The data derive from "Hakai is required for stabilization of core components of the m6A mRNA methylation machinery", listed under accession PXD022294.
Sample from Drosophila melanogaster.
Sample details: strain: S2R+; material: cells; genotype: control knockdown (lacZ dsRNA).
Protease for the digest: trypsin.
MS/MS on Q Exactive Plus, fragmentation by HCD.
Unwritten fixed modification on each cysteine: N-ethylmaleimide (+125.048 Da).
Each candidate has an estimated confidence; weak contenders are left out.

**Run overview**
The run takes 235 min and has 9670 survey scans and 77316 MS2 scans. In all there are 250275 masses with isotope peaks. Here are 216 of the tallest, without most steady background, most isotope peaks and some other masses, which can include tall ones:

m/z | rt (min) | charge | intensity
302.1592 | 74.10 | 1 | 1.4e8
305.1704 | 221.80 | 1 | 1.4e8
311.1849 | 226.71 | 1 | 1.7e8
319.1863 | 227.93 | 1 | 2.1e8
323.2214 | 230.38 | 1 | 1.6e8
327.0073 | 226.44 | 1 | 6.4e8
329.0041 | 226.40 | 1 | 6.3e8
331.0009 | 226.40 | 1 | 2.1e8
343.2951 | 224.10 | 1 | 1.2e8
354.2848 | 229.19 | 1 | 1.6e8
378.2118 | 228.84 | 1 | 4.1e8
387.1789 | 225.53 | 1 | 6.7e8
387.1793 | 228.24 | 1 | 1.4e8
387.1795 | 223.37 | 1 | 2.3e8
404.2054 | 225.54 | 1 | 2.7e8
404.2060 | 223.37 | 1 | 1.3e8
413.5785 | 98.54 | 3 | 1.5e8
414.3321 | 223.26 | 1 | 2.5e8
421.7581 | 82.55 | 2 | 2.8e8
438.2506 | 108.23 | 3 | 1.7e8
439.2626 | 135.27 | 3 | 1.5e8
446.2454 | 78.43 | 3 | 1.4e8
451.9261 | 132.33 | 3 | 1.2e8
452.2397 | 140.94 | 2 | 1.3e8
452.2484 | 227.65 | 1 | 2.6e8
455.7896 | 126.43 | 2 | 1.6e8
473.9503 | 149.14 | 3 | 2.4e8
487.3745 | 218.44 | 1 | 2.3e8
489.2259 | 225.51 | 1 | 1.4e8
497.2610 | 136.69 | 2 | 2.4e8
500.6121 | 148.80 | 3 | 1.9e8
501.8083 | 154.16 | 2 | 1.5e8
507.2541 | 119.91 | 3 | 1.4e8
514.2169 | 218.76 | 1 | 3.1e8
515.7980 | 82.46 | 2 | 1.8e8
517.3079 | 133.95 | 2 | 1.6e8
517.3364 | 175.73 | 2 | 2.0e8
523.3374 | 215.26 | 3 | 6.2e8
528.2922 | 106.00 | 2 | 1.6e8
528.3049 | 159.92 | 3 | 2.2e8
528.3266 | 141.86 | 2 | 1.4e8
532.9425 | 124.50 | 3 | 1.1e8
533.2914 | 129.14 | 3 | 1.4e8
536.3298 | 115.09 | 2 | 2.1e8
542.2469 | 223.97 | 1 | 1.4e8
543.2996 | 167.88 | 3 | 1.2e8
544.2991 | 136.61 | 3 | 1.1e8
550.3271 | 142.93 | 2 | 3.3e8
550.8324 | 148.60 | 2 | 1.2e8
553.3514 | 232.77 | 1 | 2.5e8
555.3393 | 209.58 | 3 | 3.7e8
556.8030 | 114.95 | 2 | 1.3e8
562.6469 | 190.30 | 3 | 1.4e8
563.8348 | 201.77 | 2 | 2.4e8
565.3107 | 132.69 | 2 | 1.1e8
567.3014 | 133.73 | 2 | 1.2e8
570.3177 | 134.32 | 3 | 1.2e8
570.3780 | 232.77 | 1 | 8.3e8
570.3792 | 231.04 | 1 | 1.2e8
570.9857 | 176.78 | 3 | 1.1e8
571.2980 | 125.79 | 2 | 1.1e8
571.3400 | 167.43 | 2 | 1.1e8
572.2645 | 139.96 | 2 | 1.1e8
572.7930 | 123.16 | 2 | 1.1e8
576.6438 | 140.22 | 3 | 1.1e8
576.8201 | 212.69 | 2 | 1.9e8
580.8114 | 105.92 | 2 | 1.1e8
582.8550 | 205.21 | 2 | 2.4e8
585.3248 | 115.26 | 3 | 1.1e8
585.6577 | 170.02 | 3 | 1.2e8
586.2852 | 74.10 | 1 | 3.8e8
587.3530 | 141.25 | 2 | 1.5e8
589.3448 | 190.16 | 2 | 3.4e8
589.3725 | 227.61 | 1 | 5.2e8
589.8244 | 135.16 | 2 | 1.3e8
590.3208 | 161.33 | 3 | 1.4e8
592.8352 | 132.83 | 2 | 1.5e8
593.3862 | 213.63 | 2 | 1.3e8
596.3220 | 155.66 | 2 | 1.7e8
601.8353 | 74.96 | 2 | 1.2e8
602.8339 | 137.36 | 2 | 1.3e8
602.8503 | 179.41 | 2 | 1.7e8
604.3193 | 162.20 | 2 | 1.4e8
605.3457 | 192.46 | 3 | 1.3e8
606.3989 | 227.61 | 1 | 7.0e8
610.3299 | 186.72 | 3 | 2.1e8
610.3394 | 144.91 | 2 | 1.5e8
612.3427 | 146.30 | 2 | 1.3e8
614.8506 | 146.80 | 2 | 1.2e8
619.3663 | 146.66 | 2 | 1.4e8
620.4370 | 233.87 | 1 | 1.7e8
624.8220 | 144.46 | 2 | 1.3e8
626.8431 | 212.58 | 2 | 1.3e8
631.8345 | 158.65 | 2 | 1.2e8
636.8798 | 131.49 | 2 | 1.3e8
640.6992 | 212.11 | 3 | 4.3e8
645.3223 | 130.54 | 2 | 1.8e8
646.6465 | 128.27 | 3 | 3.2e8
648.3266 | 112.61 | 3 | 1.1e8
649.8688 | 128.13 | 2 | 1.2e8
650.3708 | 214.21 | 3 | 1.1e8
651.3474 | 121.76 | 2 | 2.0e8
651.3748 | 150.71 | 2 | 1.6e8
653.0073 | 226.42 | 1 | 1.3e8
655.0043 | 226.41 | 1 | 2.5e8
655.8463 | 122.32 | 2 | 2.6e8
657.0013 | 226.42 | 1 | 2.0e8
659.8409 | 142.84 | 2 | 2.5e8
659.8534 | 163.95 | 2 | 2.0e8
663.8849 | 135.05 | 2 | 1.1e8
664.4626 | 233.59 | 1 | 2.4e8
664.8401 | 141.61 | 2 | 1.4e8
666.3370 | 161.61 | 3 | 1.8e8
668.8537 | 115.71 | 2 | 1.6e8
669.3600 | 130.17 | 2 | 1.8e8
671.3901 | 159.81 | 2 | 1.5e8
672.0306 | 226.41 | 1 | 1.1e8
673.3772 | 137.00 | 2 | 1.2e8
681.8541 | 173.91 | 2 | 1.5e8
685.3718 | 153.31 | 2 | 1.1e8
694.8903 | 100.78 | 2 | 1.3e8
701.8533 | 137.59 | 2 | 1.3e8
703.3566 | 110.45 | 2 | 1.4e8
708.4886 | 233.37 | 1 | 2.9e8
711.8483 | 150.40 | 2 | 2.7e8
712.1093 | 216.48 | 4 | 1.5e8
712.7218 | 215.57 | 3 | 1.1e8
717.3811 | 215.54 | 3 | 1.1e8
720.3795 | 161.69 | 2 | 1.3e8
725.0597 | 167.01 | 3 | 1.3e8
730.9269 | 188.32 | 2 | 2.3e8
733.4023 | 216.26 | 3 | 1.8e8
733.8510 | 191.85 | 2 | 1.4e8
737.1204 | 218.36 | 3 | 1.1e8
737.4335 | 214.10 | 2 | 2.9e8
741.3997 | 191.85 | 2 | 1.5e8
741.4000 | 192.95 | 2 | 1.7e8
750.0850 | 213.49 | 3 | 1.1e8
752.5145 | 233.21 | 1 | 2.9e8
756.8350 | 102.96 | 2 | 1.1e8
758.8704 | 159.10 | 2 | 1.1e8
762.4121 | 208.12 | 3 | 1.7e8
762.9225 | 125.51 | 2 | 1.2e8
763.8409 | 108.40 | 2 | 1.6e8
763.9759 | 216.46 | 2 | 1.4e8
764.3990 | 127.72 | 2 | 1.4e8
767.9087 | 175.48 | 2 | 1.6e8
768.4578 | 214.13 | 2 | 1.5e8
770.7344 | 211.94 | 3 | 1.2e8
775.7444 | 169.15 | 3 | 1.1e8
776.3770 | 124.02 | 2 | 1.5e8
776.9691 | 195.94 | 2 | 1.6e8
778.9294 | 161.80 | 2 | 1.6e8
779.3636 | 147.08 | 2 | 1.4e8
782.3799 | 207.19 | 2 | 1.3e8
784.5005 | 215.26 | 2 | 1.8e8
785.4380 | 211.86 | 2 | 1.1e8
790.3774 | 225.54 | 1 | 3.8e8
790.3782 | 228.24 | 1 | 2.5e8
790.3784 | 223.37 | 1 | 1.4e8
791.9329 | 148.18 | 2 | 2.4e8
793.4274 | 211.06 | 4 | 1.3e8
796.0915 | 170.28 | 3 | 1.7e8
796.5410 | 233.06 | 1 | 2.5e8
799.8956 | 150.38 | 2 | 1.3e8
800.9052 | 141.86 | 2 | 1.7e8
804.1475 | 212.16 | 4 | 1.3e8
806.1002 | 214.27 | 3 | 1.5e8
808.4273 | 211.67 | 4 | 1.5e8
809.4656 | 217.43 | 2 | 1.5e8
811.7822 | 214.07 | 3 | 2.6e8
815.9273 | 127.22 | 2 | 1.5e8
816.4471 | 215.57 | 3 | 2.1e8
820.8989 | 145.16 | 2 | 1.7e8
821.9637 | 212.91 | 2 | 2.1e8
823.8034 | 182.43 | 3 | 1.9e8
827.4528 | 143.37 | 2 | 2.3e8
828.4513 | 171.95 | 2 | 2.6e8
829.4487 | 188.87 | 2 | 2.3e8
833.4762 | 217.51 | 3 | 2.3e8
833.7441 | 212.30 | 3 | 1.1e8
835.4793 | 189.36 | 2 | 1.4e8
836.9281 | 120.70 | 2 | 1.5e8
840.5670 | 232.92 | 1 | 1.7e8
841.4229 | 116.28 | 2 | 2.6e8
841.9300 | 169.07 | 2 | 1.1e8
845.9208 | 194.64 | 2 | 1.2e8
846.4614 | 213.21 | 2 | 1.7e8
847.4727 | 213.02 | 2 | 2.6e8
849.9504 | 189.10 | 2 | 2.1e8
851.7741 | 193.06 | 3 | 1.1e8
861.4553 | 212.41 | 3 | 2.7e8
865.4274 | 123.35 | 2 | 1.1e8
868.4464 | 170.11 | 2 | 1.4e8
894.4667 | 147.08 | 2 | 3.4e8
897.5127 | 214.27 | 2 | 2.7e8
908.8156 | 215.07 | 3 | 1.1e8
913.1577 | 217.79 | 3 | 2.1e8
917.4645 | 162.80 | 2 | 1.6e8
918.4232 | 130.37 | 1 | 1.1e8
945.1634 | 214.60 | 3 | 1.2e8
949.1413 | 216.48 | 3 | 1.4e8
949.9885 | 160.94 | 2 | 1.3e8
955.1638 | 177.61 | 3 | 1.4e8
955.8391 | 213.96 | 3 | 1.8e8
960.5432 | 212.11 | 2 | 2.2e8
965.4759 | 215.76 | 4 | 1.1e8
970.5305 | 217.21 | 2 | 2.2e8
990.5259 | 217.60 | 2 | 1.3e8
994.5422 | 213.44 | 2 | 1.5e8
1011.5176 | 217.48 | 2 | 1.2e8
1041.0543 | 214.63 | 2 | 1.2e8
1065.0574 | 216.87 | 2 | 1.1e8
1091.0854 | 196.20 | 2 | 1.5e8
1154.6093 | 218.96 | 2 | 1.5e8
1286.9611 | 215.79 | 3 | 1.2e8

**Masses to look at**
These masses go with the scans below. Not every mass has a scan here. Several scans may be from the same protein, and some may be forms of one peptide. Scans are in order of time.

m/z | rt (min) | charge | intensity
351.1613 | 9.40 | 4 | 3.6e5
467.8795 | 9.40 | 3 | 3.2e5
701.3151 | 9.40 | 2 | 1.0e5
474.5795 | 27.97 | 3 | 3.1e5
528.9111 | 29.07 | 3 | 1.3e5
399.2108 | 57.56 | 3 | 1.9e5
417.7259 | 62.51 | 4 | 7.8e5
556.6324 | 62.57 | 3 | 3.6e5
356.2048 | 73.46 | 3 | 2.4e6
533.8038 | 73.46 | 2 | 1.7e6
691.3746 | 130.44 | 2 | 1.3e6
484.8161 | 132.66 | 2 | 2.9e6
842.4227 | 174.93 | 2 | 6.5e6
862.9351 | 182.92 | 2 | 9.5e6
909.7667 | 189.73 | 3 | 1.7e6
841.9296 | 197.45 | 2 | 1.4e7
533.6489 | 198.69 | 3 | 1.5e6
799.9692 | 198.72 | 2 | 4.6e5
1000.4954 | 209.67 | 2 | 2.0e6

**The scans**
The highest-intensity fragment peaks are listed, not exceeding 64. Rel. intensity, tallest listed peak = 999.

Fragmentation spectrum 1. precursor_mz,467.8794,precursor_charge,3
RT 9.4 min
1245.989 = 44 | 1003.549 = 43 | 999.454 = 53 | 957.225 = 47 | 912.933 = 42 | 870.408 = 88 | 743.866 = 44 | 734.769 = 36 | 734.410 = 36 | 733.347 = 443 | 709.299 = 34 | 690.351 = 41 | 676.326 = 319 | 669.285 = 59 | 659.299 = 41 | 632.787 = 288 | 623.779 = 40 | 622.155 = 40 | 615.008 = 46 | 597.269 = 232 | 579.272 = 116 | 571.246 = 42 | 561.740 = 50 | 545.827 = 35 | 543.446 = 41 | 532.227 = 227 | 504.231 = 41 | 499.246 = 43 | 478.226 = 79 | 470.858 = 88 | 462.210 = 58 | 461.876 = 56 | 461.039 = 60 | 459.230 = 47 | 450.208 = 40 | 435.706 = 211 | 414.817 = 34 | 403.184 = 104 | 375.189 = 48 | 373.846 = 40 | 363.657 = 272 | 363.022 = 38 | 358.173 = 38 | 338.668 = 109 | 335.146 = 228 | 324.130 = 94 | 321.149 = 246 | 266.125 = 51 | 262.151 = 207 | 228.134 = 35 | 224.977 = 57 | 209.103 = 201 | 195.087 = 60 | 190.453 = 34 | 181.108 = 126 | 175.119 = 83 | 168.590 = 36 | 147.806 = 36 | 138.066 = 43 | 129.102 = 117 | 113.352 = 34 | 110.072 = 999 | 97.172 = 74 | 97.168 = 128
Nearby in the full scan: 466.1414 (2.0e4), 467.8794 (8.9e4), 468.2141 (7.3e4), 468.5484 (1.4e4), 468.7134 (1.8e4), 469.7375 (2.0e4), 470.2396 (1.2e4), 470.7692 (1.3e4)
Assignments:
110.072	immonium H
175.119	y1
181.108	a2
195.087	internal GH
209.103	b2
262.151	y2
266.125	b3
324.130	internal GHE
335.146	b6^2
338.668	y6^2
358.173	y7-H2O^2
363.657	b7^2
375.189	a4
403.184	b4
435.706	y8^2
461.876	precursor-H2O^3
462.210	precursor-NH3^3
478.226	y4
504.231	a5
532.227	b5
561.740	b11-H2O^2
579.272	y5
597.269	y11^2
623.779	y12-H2O^2
632.787	y12^2
659.299	y6-NH3
669.285	b6
676.326	y6
733.347	y7
870.408	y8
999.454	y9
Suggested sequence: HAGHEHGPTSESR
Confidence: very strong, 99%
Next best: -

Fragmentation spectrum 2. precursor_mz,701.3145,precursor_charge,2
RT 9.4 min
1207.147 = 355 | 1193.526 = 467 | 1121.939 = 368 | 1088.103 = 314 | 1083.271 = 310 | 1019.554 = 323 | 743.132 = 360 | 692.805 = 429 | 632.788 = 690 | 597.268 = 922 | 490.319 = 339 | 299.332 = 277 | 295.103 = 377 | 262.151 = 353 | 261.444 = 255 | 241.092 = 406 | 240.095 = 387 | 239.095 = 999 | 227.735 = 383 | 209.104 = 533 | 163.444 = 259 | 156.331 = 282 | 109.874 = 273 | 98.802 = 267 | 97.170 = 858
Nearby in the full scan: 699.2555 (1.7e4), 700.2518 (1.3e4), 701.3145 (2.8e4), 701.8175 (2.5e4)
Same neutral mass as scan 1, in a different charge state and at about the same time. The peaks in common include that scan's b2, y2, y11^2 and y12^2.
Assignments:
209.104	b2
262.151	y2
597.268	y11^2
632.788	y12^2
692.805	precursor-NH3^2
1193.526	y11
Suggested sequence: HAGHEHGPTSESR
Confidence: strong, 90%
Next best: -

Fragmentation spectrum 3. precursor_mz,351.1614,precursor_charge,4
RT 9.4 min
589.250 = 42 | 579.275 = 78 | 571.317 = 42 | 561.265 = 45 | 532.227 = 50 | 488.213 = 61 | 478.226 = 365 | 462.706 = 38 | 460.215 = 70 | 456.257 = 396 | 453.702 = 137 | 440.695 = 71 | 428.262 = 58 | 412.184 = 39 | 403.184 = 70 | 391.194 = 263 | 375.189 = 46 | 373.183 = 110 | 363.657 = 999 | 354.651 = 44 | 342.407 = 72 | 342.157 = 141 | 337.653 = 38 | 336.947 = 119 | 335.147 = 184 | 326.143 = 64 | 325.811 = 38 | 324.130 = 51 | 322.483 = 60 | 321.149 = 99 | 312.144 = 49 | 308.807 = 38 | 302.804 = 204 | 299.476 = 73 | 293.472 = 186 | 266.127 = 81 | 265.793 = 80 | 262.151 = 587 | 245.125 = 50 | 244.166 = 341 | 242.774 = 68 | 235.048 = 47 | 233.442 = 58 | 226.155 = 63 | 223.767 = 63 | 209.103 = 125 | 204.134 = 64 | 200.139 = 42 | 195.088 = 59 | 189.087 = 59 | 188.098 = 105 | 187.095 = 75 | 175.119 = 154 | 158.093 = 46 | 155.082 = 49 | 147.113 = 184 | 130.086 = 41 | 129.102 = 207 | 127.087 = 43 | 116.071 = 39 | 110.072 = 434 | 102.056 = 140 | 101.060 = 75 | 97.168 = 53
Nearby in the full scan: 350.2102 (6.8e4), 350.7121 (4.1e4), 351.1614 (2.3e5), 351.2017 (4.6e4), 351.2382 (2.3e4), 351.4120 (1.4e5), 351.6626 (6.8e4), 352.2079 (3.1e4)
Same neutral mass as scan 1, in a different charge state and at about the same time. The peaks in common include that scan's b4, b5, b6^2, b7^2, y1, y2, y4 and y5.
Assignments:
102.056	immonium E
110.072	immonium H
127.087	internal GP-CO
155.082	internal GP
158.093	y1-NH3
175.119	y1
187.095	y3-H2O^2
189.087	internal TS
195.088	internal GH
209.103	b2
223.767	b6^3
242.774	b7^3
245.125	y2-NH3
262.151	y2
266.127	b3
308.807	b9^3
324.130	internal GHE
326.143	b6-H2O^2
335.147	b6^2
354.651	b7-H2O^2
363.657	b7^2
373.183	y3-H2O
375.189	a4
391.194	y3
403.184	b4
412.184	b8^2
453.702	b9-H2O^2
460.215	y4-H2O
462.706	b9^2
478.226	y4
532.227	b5
561.265	y5-H2O
579.275	y5
Suggested sequence: HAGHEHGPTSESR
Confidence: very strong, 99%
Next best: -

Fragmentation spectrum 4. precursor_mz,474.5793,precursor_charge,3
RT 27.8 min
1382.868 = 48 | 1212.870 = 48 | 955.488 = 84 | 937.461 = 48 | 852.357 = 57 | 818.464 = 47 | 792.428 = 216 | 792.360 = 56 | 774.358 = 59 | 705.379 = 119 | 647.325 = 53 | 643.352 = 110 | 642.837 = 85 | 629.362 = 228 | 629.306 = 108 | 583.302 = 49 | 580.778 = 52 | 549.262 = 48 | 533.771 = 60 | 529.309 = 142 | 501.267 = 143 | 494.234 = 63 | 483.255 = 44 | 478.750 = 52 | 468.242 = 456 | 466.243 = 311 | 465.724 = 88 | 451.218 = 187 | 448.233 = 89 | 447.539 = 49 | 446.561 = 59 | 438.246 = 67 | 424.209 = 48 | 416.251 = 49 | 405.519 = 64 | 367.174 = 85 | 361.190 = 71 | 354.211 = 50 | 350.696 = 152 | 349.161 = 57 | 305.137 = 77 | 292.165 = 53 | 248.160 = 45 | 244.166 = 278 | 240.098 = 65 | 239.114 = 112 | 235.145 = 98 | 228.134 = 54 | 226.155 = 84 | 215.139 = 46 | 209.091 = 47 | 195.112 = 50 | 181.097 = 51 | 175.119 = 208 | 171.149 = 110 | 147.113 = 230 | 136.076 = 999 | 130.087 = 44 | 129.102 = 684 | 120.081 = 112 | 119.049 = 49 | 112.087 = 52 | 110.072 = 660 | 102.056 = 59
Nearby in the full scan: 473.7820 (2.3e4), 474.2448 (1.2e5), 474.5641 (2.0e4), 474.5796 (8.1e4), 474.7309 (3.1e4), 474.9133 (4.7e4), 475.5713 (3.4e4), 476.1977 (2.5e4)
Assignments: none
Suggested sequence: unknown

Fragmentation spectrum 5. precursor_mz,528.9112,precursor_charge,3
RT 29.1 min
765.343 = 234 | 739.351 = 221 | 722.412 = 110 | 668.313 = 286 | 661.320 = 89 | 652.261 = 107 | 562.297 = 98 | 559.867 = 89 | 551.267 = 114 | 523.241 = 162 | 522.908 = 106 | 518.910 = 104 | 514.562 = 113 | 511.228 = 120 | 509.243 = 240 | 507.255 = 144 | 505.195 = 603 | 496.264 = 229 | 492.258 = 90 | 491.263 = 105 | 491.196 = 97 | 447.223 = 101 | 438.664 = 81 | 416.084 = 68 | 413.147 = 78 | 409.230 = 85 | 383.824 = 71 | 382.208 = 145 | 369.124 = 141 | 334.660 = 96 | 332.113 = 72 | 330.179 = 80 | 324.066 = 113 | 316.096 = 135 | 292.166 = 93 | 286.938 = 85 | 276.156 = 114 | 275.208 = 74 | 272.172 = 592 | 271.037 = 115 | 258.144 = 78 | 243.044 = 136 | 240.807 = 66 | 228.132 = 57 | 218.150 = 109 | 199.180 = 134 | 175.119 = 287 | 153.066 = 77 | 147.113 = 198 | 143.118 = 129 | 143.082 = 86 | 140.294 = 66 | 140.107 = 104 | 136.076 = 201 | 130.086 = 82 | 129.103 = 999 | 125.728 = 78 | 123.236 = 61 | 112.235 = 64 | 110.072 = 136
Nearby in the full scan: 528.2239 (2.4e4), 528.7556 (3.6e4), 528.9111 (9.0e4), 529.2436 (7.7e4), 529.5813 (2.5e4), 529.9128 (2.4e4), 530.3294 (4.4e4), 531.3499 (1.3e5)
Assignments: none
Suggested sequence: not identified

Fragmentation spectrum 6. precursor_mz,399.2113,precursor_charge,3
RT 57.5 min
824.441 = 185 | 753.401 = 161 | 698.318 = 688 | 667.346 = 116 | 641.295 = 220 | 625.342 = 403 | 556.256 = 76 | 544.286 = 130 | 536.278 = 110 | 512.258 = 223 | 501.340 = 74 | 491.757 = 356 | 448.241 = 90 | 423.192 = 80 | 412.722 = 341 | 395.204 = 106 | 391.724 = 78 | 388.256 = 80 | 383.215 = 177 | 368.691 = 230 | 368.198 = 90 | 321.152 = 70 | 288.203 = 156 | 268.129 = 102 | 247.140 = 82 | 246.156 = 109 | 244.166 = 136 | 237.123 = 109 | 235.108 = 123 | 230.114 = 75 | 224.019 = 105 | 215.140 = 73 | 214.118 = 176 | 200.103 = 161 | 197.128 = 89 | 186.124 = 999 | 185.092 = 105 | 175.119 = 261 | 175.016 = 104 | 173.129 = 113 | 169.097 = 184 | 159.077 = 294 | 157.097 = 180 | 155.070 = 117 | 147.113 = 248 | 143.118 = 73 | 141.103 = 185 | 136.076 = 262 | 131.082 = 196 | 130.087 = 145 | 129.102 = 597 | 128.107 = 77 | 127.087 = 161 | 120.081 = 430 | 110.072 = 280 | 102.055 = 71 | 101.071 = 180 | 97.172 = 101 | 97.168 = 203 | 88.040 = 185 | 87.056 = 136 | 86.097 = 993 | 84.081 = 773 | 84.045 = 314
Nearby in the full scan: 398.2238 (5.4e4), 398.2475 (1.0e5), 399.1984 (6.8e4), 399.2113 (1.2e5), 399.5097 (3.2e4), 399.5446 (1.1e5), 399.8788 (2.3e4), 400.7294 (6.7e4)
Assignments:
84.045	immonium E-H2O
86.097	immonium L/I
87.056	a1
101.071	immonium Q
102.055	immonium E
110.072	immonium H
175.119	y1
186.124	a2
214.118	b2
230.114	internal SAA
246.156	y2
368.198	y6-H2O^2
368.691	y6-NH3^2
383.215	y3
412.722	y7^2
448.241	y8^2
491.757	y9^2
512.258	y4
625.342	y5
667.346	b7-NH3
753.401	y6
824.441	y7
Suggested sequence: NVSAAQLEHAR
Confidence: very strong, 99%
Next best: -

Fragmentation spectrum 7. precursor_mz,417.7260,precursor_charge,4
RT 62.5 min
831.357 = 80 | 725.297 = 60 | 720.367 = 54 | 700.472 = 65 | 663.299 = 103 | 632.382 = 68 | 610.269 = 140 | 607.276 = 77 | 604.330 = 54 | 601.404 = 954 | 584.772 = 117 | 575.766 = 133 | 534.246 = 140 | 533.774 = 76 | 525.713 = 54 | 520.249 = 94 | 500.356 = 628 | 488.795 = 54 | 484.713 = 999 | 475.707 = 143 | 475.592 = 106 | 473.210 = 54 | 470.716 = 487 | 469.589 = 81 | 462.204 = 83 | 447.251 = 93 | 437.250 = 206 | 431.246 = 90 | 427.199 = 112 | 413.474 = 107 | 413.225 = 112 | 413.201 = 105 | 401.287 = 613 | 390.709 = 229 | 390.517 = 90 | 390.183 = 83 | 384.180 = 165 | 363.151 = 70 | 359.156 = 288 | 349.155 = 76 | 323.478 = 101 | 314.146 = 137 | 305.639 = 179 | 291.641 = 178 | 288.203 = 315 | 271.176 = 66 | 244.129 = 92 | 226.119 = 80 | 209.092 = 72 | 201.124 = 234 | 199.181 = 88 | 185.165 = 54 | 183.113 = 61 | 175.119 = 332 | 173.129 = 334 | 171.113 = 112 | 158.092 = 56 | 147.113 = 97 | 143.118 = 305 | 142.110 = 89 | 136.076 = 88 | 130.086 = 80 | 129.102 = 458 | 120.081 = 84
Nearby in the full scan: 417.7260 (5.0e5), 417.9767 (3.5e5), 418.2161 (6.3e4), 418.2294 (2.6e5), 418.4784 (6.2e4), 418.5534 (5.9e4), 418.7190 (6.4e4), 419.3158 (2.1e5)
Assignments:
158.092	y1-NH3
173.129	internal VT-CO
175.119	y1
183.113	internal VT-H2O
201.124	internal VT
226.119	b2-H2O
244.129	b2
271.176	y2-NH3
288.203	y2
323.478	b8^3
359.156	b3
390.183	b10^3
390.517	b10^3 iso1
401.287	y3
413.225	precursor-H2O^4
413.474	precursor-NH3^4
437.250	y11^3
473.210	internal DSRN
475.592	y12^3
475.707	b8-H2O^2
484.713	b8^2
500.356	y4
534.246	b9^2
575.766	b10-H2O^2
584.772	b10^2
601.404	y5
700.472	y6
831.357	b7
Suggested sequence: DKDSRNDHVTVILR
Confidence: very strong, 98%
Next best: -

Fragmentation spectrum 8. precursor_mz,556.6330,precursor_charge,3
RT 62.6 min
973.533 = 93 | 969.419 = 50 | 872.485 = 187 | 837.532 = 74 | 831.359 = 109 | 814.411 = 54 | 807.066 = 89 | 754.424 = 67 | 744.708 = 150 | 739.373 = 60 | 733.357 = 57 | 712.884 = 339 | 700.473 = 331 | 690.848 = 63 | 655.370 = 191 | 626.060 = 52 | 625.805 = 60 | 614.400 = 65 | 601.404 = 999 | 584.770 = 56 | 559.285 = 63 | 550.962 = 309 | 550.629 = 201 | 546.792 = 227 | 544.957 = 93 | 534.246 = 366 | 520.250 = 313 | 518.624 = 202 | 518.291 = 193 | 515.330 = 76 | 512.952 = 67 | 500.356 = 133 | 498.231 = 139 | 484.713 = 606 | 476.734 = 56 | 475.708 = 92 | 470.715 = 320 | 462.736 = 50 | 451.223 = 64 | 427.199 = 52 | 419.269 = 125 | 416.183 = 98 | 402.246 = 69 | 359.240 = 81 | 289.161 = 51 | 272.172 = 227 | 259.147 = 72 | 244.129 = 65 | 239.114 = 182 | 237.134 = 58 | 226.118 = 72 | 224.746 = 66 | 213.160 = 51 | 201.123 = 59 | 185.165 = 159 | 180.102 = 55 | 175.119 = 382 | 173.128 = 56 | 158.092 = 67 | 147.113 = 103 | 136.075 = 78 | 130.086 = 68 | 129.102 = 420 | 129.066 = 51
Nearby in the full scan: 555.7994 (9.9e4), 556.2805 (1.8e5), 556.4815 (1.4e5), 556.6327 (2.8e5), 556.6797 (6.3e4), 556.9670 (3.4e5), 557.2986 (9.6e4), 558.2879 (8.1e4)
The same neutral mass as scan 7, at another charge and at about the same time. Shared peaks include scan 7's b7, b8^2, b9^2, b10^2, y1, y4, y5 and y6.
Assignments:
158.092	y1-NH3
173.128	internal VT-CO
175.119	y1
185.165	internal VI-CO
201.123	internal VT
213.160	internal VI
226.118	b2-H2O
237.134	internal HV
244.129	b2
416.183	b7^2
419.269	y7^2
475.708	b8-H2O^2
484.713	b8^2
500.356	y4
518.291	y13^3
518.624	y13^3 iso1
534.246	b9^2
550.629	precursor-H2O^3
550.962	precursor-NH3^3
584.770	b10^2
601.404	y5
655.370	y11^2
690.848	b12^2
700.473	y6
712.884	y12^2
831.359	b7
837.532	y7
Suggested sequence: DKDSRNDHVTVILR
Confidence: very strong, 98%
Next best: -

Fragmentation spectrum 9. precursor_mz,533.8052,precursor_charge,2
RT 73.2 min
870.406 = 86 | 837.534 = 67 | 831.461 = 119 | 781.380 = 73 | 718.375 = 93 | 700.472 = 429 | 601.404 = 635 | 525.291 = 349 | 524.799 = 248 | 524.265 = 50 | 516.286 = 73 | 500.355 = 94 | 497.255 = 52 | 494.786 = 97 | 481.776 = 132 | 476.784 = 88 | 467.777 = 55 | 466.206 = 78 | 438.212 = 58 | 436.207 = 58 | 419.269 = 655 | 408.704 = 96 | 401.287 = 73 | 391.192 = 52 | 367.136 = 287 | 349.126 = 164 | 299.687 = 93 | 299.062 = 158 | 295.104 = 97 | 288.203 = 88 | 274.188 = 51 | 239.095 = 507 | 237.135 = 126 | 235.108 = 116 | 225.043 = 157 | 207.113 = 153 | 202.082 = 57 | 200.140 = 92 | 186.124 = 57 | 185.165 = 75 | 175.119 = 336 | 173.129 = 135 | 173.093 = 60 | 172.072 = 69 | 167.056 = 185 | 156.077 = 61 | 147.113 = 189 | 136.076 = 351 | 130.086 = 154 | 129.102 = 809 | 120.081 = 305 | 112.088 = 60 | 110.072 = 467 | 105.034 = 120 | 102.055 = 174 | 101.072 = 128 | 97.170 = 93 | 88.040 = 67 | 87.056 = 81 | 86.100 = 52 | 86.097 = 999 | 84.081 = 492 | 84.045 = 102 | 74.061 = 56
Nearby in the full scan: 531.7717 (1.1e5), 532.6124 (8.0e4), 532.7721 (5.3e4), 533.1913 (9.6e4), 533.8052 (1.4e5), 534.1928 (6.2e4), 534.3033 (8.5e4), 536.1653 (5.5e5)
Relative to scan 7, this peptide measures about 601.28 Da lighter. Shared peaks include that scan's y1, y2, y3, y4, y5 and y6.
Assignments:
74.061	immonium T
86.097	immonium L/I
87.056	a1
88.040	immonium D
110.072	immonium H
112.088	immonium R-NH3
175.119	y1
202.082	a2
237.135	internal HV
288.203	y2
349.126	b3-H2O
367.136	b3
401.287	y3
419.269	y7^2
438.212	a4
466.206	b4
467.777	y8-H2O^2
476.784	y8^2
500.355	y4
524.799	precursor-H2O^2
525.291	precursor-NH3^2
601.404	y5
700.472	y6
837.534	y7
Suggested sequence: NDHVTVILR
Confidence: very strong, 99%
Next best: -

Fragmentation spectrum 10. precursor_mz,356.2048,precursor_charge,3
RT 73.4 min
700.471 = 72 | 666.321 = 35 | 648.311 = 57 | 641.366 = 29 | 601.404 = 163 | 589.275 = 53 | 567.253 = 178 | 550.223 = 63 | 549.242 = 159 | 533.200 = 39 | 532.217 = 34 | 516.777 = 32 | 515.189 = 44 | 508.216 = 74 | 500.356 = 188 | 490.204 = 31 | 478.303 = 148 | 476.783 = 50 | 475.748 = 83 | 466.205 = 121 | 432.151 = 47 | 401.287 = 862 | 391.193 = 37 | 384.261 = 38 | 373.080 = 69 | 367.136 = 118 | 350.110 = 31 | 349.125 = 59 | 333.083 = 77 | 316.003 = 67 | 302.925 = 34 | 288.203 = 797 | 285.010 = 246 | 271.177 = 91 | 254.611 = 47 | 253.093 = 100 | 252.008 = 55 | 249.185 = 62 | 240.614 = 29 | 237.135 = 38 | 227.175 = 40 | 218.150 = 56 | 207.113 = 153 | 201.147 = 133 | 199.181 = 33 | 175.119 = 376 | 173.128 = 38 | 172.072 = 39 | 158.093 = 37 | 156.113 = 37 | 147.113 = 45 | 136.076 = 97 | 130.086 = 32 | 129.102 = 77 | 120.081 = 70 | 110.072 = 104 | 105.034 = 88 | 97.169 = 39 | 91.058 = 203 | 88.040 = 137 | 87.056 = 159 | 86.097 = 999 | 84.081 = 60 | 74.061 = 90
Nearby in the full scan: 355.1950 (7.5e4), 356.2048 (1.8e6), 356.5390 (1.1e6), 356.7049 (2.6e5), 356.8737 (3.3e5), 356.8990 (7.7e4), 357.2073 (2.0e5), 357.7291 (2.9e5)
The same neutral mass as scan 9, at another charge and at about the same time. Shared peaks include that scan's b4, y1, y2, y3, y4, y5, y6 and y8^2.
Assignments:
74.061	immonium T
86.097	immonium L/I
87.056	a1
88.040	immonium D
110.072	immonium H
158.093	y1-NH3
175.119	y1
199.181	internal IL-CO
201.147	y3^2
227.175	internal IL
237.135	internal HV
253.093	internal DH
271.177	y2-NH3
288.203	y2
349.125	b3-H2O
350.110	b3-NH3
367.136	b3
384.261	y3-NH3
401.287	y3
466.205	b4
476.783	y8^2
500.356	y4
549.242	b5-H2O
550.223	b5-NH3
567.253	b5
601.404	y5
648.311	b6-H2O
666.321	b6
700.471	y6
Suggested sequence: NDHVTVILR
Confidence: very strong, 99%
Next best: -

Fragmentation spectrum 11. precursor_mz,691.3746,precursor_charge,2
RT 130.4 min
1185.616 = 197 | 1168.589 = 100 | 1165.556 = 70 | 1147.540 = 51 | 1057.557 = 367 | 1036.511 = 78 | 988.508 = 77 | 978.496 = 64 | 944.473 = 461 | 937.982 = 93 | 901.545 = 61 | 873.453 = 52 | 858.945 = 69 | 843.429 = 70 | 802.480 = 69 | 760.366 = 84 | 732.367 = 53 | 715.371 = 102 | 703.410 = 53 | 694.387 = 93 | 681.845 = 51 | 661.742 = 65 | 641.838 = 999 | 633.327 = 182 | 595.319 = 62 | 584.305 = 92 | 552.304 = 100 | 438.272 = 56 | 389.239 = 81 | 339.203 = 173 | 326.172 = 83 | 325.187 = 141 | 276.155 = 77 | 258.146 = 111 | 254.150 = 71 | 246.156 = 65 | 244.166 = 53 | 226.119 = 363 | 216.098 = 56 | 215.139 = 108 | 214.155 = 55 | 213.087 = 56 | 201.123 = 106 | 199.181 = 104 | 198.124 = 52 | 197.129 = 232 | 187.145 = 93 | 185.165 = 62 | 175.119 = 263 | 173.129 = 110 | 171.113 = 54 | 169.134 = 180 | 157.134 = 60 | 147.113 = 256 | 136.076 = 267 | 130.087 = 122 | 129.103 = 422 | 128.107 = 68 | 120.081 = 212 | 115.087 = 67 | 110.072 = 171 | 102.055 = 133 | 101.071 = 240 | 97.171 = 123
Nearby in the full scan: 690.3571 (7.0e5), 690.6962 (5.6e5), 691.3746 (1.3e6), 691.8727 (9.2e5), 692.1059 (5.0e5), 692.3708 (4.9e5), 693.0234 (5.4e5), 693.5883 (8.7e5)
Assignments:
101.071	immonium Q
102.055	immonium E
129.103	y1-H2O
130.087	y1-NH3
136.076	immonium Y
147.113	y1
169.134	a2
187.145	internal IT-CO
197.129	b2
198.124	internal PQ-CO
215.139	internal IT
226.119	internal PQ
258.146	y2-H2O
276.155	y2
325.187	b3
339.203	internal PQI
389.239	y3
438.272	b4
552.304	y4
584.305	y9-H2O^2
633.327	y10-NH3^2
641.838	y10^2
715.371	y5
843.429	y6
944.473	y7
1057.557	y8
1168.589	y9-NH3
1185.616	y9
Suggested sequence: VPQITQYYLEK
Confidence: very strong, 99%
Next best: -

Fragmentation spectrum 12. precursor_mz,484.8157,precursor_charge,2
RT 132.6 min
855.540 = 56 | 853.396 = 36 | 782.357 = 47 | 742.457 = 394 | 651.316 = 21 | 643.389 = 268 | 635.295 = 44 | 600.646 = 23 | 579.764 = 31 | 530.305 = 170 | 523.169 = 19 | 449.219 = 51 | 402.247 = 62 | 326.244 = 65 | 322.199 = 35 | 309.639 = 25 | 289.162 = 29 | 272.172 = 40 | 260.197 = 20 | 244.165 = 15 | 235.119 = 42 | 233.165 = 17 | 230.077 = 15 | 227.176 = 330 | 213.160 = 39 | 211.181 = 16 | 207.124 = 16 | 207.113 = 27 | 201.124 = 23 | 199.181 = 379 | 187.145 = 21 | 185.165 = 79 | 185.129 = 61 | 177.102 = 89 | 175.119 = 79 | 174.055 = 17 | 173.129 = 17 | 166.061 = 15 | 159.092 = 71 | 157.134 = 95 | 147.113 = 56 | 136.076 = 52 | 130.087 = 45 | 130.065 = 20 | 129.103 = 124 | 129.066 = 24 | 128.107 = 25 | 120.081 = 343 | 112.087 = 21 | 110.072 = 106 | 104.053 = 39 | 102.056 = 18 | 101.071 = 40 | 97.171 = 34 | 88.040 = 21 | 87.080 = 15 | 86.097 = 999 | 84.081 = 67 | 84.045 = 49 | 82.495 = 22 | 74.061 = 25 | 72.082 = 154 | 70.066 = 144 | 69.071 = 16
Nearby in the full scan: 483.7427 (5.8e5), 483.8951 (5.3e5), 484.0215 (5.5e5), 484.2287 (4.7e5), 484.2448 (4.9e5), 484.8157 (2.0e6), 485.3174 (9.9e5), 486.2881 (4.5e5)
Assignments:
72.082	immonium V
84.045	immonium Q-NH3
86.097	immonium L/I
101.071	immonium Q
112.087	immonium R-NH3
175.119	y1
185.165	internal LV-CO
199.181	a2
213.160	internal LV
227.176	b2
289.162	y2
322.199	y5^2
326.244	b3
402.247	y3
530.305	y4
643.389	y5
742.457	y6
855.540	y7
Suggested sequence: LLVIQLNR
Confidence: very strong, 99%
Next best: -

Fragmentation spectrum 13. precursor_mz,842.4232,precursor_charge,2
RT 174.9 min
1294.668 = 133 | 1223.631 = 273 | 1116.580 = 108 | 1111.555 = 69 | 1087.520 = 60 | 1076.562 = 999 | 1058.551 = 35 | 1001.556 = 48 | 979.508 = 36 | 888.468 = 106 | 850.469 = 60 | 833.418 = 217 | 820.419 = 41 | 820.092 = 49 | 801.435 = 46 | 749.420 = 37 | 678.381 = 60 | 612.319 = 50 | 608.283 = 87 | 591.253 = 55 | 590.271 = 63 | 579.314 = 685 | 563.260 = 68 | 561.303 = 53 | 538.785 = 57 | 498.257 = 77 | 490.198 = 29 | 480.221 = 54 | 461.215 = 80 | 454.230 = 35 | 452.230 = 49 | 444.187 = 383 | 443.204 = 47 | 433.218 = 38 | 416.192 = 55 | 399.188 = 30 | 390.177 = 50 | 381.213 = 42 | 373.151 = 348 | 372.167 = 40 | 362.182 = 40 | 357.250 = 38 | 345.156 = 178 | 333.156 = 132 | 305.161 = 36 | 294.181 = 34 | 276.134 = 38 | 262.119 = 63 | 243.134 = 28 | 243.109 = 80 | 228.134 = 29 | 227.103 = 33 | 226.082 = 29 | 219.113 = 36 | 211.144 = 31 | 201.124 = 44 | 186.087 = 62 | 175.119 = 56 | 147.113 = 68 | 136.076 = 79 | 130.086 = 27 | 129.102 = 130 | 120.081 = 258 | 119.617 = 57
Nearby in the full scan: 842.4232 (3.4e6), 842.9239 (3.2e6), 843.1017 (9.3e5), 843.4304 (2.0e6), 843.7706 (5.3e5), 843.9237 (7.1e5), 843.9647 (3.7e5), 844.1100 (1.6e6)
Assignments:
120.081	immonium F
129.102	y1-H2O
130.086	y1-NH3
147.113	y1
186.087	b2
219.113	internal FA
226.082	b3-NH3
227.103	internal PQ(deam)
243.109	b3
262.119	internal GGF
276.134	internal GFA
294.181	y2
333.156	internal GGFA
362.182	a4
372.167	b4-H2O
373.151	b4-NH3
381.213	y3
390.177	b4
399.188	internal PQ(deam)TA
433.218	a5
443.204	b5-H2O
444.187	b5-NH3
461.215	b5
498.257	internal PQ(deam)TAV
538.785	y10^2
561.303	y5-H2O
579.314	y5
590.271	b6-H2O
591.253	b6-NH3
608.283	b6
612.319	y11^2
678.381	y6
749.420	y7
833.418	precursor-H2O^2
850.469	y8
979.508	y9
1058.551	y10-H2O
1076.562	y10
1087.520	b11-H2O
1223.631	y11
1294.668	y12
Suggested sequence: QGGFAFPQ(deam)TAVPTSFK
Confidence: very strong, 99%
Next best: -

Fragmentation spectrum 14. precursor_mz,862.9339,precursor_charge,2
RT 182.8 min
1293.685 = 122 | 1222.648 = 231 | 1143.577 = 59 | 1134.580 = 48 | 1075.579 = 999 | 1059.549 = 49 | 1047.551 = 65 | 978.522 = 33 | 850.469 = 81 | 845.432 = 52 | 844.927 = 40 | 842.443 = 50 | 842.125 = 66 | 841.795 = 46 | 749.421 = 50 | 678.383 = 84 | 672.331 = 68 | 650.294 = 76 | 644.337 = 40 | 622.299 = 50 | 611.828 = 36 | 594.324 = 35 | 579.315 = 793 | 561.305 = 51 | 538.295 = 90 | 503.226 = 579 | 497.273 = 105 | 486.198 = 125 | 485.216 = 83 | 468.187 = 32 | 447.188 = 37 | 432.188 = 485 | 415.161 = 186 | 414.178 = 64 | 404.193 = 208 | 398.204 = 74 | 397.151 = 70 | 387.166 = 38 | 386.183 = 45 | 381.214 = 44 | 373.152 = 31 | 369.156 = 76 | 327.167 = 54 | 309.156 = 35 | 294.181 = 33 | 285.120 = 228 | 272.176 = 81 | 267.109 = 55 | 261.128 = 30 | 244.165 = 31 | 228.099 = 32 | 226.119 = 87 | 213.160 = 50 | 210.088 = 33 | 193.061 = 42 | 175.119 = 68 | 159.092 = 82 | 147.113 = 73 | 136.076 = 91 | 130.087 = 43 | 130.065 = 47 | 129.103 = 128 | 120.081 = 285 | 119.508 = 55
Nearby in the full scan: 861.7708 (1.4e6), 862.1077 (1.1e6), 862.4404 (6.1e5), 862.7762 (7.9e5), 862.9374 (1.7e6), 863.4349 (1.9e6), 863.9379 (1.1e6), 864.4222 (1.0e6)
Relative to scan 13, the neutral mass is about 41.02 Da heavier. Shared peaks include that scan's y1, y2, y3, y5, y6, y7 and y8.
Assignments:
120.081	immonium F
129.103	y1-H2O
130.087	y1-NH3
147.113	y1
210.088	b2-H2O
226.119	internal PQ
228.099	b2
267.109	b3-H2O
285.120	b3
294.181	y2
309.156	internal PQT-H2O
327.167	internal PQT
381.214	y3
398.204	internal PQTA
404.193	a4
414.178	b4-H2O
415.161	b4-NH3
432.188	b4
485.216	b5-H2O
486.198	b5-NH3
497.273	internal PQTAV
503.226	b5
538.295	y10^2
561.305	y5-H2O
579.315	y5
594.324	internal PQTAVP
611.828	y11^2
622.299	a6
650.294	b6
678.383	y6
749.421	y7
850.469	y8
978.522	y9
1075.579	y10
1222.648	y11
1293.685	y12
Suggested sequence: (ac)-QGGFAFPQTAVPTSFK
Confidence: strong, 85%
Next best: none of these (very weak, 15%)

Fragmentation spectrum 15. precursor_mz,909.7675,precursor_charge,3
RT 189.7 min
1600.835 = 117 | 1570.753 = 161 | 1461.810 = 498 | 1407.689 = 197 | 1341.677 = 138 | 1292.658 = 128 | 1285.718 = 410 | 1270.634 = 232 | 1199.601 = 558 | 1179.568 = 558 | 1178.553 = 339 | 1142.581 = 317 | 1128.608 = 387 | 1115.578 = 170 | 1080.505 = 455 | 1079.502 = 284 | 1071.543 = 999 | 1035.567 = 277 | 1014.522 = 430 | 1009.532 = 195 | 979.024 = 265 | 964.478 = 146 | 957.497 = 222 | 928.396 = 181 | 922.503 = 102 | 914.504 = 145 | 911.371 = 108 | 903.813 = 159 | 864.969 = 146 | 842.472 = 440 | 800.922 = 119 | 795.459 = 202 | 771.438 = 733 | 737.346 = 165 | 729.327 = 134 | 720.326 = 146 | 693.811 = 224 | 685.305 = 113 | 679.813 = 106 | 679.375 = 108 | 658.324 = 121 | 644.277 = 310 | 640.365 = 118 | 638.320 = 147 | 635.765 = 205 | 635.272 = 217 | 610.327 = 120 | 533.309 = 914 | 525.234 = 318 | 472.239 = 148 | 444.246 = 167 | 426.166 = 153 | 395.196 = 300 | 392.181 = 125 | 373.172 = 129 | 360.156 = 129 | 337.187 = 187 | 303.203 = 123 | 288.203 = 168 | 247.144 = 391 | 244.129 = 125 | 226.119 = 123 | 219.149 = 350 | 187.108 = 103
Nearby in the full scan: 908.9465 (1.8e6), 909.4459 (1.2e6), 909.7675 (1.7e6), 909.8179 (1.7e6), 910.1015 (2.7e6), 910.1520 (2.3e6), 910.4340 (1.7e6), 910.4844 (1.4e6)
Assignments:
288.203	y2
360.156	internal PFD
635.272	b10-H2O^2
635.765	b10-NH3^2
644.277	b10^2
693.811	b11^2
720.326	b12-H2O^2
729.327	b12^2
771.438	y7
842.472	y8
911.371	b7-NH3
928.396	b7
957.497	y9
1014.522	y10
1071.543	y11
1142.581	y12
1199.601	y13
1270.634	y14
1341.677	y15
Suggested sequence: QSEWM(ox)HLPFDVAAGAGGDAPSVAELR
Confidence: strong, 90%
Next best: -
Further peaks fit a co-eluting peptide: VFYDIVDNLNEVTM(ox)K/2 at m/z 908.44, with b2 247.144, y3 395.196, b4 525.234, b5 638.320, y6 737.346, y8 964.478, y9 1079.502

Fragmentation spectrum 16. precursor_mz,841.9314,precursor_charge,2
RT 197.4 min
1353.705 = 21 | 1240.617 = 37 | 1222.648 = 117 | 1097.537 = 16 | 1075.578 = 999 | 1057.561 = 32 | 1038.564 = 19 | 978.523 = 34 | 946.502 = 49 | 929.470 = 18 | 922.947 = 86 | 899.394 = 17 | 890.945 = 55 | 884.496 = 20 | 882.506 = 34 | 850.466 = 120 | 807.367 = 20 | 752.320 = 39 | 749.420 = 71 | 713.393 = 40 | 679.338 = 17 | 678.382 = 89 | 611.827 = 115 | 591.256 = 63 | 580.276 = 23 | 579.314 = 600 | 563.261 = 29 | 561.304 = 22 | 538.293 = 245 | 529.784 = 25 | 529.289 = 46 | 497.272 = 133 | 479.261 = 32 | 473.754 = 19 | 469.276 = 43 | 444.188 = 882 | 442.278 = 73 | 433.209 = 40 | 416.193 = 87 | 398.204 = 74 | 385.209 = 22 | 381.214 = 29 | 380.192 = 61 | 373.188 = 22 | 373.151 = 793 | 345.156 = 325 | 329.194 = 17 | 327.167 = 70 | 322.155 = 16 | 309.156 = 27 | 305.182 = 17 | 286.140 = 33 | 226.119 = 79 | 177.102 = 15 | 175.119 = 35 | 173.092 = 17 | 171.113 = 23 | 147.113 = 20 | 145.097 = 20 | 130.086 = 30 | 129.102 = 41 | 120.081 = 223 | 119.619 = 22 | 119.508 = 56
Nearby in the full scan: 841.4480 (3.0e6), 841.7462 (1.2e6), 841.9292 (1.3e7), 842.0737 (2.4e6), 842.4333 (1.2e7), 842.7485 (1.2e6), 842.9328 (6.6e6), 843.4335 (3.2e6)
Against scan 13, the neutral mass is about 0.98 Da lighter. The peaks in common include scan 13's y1, y3, y5, y6, y7 and y8. Moved by the same mass, divided by the ion's charge: that scan's y9 to 978.523, y10 to 1075.578, y10^2 to 538.293, y11 to 1222.648, y11^2 to 611.827.
Assignments:
120.081	immonium F
129.102	y1-H2O
130.086	y1-NH3
145.097	internal TA-CO
147.113	y1
171.113	internal AV
173.092	internal TA
226.119	internal PQ
286.140	internal PTS
309.156	internal PQT-H2O
327.167	internal PQT
373.151	b4-NH3
373.188	internal FPQ
381.214	y3
385.209	internal VPTS
398.204	internal PQTA
433.209	internal PTSF
444.188	b5-NH3
497.272	internal PQTAV
529.289	y10-H2O^2
529.784	y10-NH3^2
538.293	y10^2
561.304	y5-H2O
579.314	y5
591.256	b6-NH3
611.827	y11^2
678.382	y6
749.420	y7
850.466	y8
978.523	y9
1057.561	y10-H2O
1075.578	y10
1222.648	y11
Suggested sequence: QGGFAFPQTAVPTSFK
Confidence: very strong, 99%
Next best: -

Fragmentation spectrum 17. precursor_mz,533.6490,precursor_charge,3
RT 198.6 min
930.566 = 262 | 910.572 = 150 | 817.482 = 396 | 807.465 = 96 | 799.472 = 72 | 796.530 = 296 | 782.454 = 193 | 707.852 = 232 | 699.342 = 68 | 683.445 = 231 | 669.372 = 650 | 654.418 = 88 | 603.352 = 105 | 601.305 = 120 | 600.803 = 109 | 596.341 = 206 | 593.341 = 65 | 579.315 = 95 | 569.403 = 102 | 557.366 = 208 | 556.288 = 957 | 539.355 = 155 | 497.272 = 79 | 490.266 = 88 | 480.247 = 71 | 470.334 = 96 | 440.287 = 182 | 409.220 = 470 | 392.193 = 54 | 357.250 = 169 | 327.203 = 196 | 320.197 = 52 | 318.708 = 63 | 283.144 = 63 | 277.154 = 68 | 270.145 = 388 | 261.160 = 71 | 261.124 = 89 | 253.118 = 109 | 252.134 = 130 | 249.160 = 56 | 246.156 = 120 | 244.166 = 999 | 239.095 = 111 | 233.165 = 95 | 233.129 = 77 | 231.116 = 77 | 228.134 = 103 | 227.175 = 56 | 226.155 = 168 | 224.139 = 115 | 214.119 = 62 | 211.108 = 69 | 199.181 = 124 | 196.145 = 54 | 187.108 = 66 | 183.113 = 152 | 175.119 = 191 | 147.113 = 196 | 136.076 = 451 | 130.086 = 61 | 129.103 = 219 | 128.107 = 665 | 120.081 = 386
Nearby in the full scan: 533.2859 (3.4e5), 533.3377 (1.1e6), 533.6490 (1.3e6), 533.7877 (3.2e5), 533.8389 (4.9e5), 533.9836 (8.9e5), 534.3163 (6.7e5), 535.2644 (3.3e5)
Assignments:
120.081	immonium F
136.076	immonium Y
175.119	y1
246.156	y2
318.708	b6-H2O^2
392.193	y3-NH3
409.220	y3
539.355	b5-H2O
556.288	y4
557.366	b5
654.418	b6
669.372	y5
782.454	y6
799.472	b7-H2O
817.482	b7
930.566	b8
Suggested sequence: KITITPYLLFYAR
Confidence: very strong, 99%
Next best: -

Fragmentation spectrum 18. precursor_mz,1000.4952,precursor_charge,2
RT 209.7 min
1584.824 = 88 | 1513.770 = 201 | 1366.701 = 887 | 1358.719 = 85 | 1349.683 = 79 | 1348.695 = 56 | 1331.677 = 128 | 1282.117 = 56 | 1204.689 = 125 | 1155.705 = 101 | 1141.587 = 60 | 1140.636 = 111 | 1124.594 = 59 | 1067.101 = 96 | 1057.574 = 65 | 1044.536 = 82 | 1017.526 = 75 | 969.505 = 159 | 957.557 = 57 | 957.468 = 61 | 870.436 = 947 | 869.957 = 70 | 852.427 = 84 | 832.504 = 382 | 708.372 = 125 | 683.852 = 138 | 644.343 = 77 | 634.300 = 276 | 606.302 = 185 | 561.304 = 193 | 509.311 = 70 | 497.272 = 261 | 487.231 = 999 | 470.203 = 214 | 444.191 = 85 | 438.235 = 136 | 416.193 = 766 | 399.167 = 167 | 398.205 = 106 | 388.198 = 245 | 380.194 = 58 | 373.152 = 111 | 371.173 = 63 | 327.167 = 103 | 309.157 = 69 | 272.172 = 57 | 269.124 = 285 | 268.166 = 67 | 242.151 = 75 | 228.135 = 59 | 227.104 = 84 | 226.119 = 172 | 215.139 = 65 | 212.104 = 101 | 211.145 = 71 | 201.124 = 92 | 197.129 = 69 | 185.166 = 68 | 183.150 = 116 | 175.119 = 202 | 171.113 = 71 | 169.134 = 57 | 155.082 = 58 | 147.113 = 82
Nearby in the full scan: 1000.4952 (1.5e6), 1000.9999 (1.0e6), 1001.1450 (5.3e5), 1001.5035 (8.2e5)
Assignments:
155.082	b1
169.134	internal VP-CO
171.113	internal AV
197.129	internal VP
212.104	b2
226.119	internal PQ
268.166	internal AVP
269.124	b3
309.157	internal PQT-H2O
327.167	internal PQT
388.198	a4
398.205	internal PQTA
399.167	b4-NH3
416.193	b4
438.235	y4
470.203	b5-NH3
487.231	b5
497.272	internal PQTAV
561.304	internal PTSFK
606.302	a6
634.300	b6
683.852	y13^2
708.372	internal PTSFKF
852.427	y8-H2O
870.436	y8
969.505	y9
1141.587	y11
1348.695	y13-H2O
1349.683	y13-NH3
1366.701	y13
1513.770	y14
Suggested sequence: (+26)-QGGFAFPQTAVPTSFKFGS
Confidence: strong, 90%
Next best: -

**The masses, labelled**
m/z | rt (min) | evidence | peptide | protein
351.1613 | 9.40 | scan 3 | HAGHEHGPTSESR | foi
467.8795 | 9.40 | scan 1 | HAGHEHGPTSESR | foi
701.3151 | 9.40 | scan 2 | HAGHEHGPTSESR | foi
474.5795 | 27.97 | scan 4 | unknown | -
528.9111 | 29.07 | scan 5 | unknown | -
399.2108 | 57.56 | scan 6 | NVSAAQLEHAR | Usp1
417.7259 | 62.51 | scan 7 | DKDSRNDHVTVILR | foi
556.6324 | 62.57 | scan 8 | DKDSRNDHVTVILR | foi
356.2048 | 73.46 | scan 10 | NDHVTVILR | foi
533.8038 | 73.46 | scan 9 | NDHVTVILR | foi
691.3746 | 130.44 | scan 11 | VPQITQYYLEK | foi
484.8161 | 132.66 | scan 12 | LLVIQLNR | Usp1
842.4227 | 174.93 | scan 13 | QGGFAFPQ(deam)TAVPTSFK | msk
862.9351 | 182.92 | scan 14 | (ac)-QGGFAFPQTAVPTSFK | msk
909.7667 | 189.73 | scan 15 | QSEWM(ox)HLPFDVAAGAGGDAPSVAELR | foi
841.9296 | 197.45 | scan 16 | QGGFAFPQTAVPTSFK | msk
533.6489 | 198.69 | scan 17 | KITITPYLLFYAR | Usp1
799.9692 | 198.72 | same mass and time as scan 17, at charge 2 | KITITPYLLFYAR | Usp1
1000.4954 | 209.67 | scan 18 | (+26)-QGGFAFPQTAVPTSFKFGS | msk

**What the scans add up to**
- Scans 1, 2, 3, 7, 8, 9, 10, 11 and 15: 5 peptides of Zinc transporter foi (foi, Q9VSL7). These scans cover residues 87-110, 408-433 and 504-517 of its 706 residues.
- Scans 6, 12 and 17: 3 peptides of BcDNA.LD22910 (Usp1, Q8I077). These scans cover residues 371-381, 750-757 and 1025-1037 of its 1078 residues.
- Scans 13, 14, 16 and 18: 2 peptides of GH01576p (msk, Q86NK4). These scans cover residues 1031-1049 of its 1049 residues.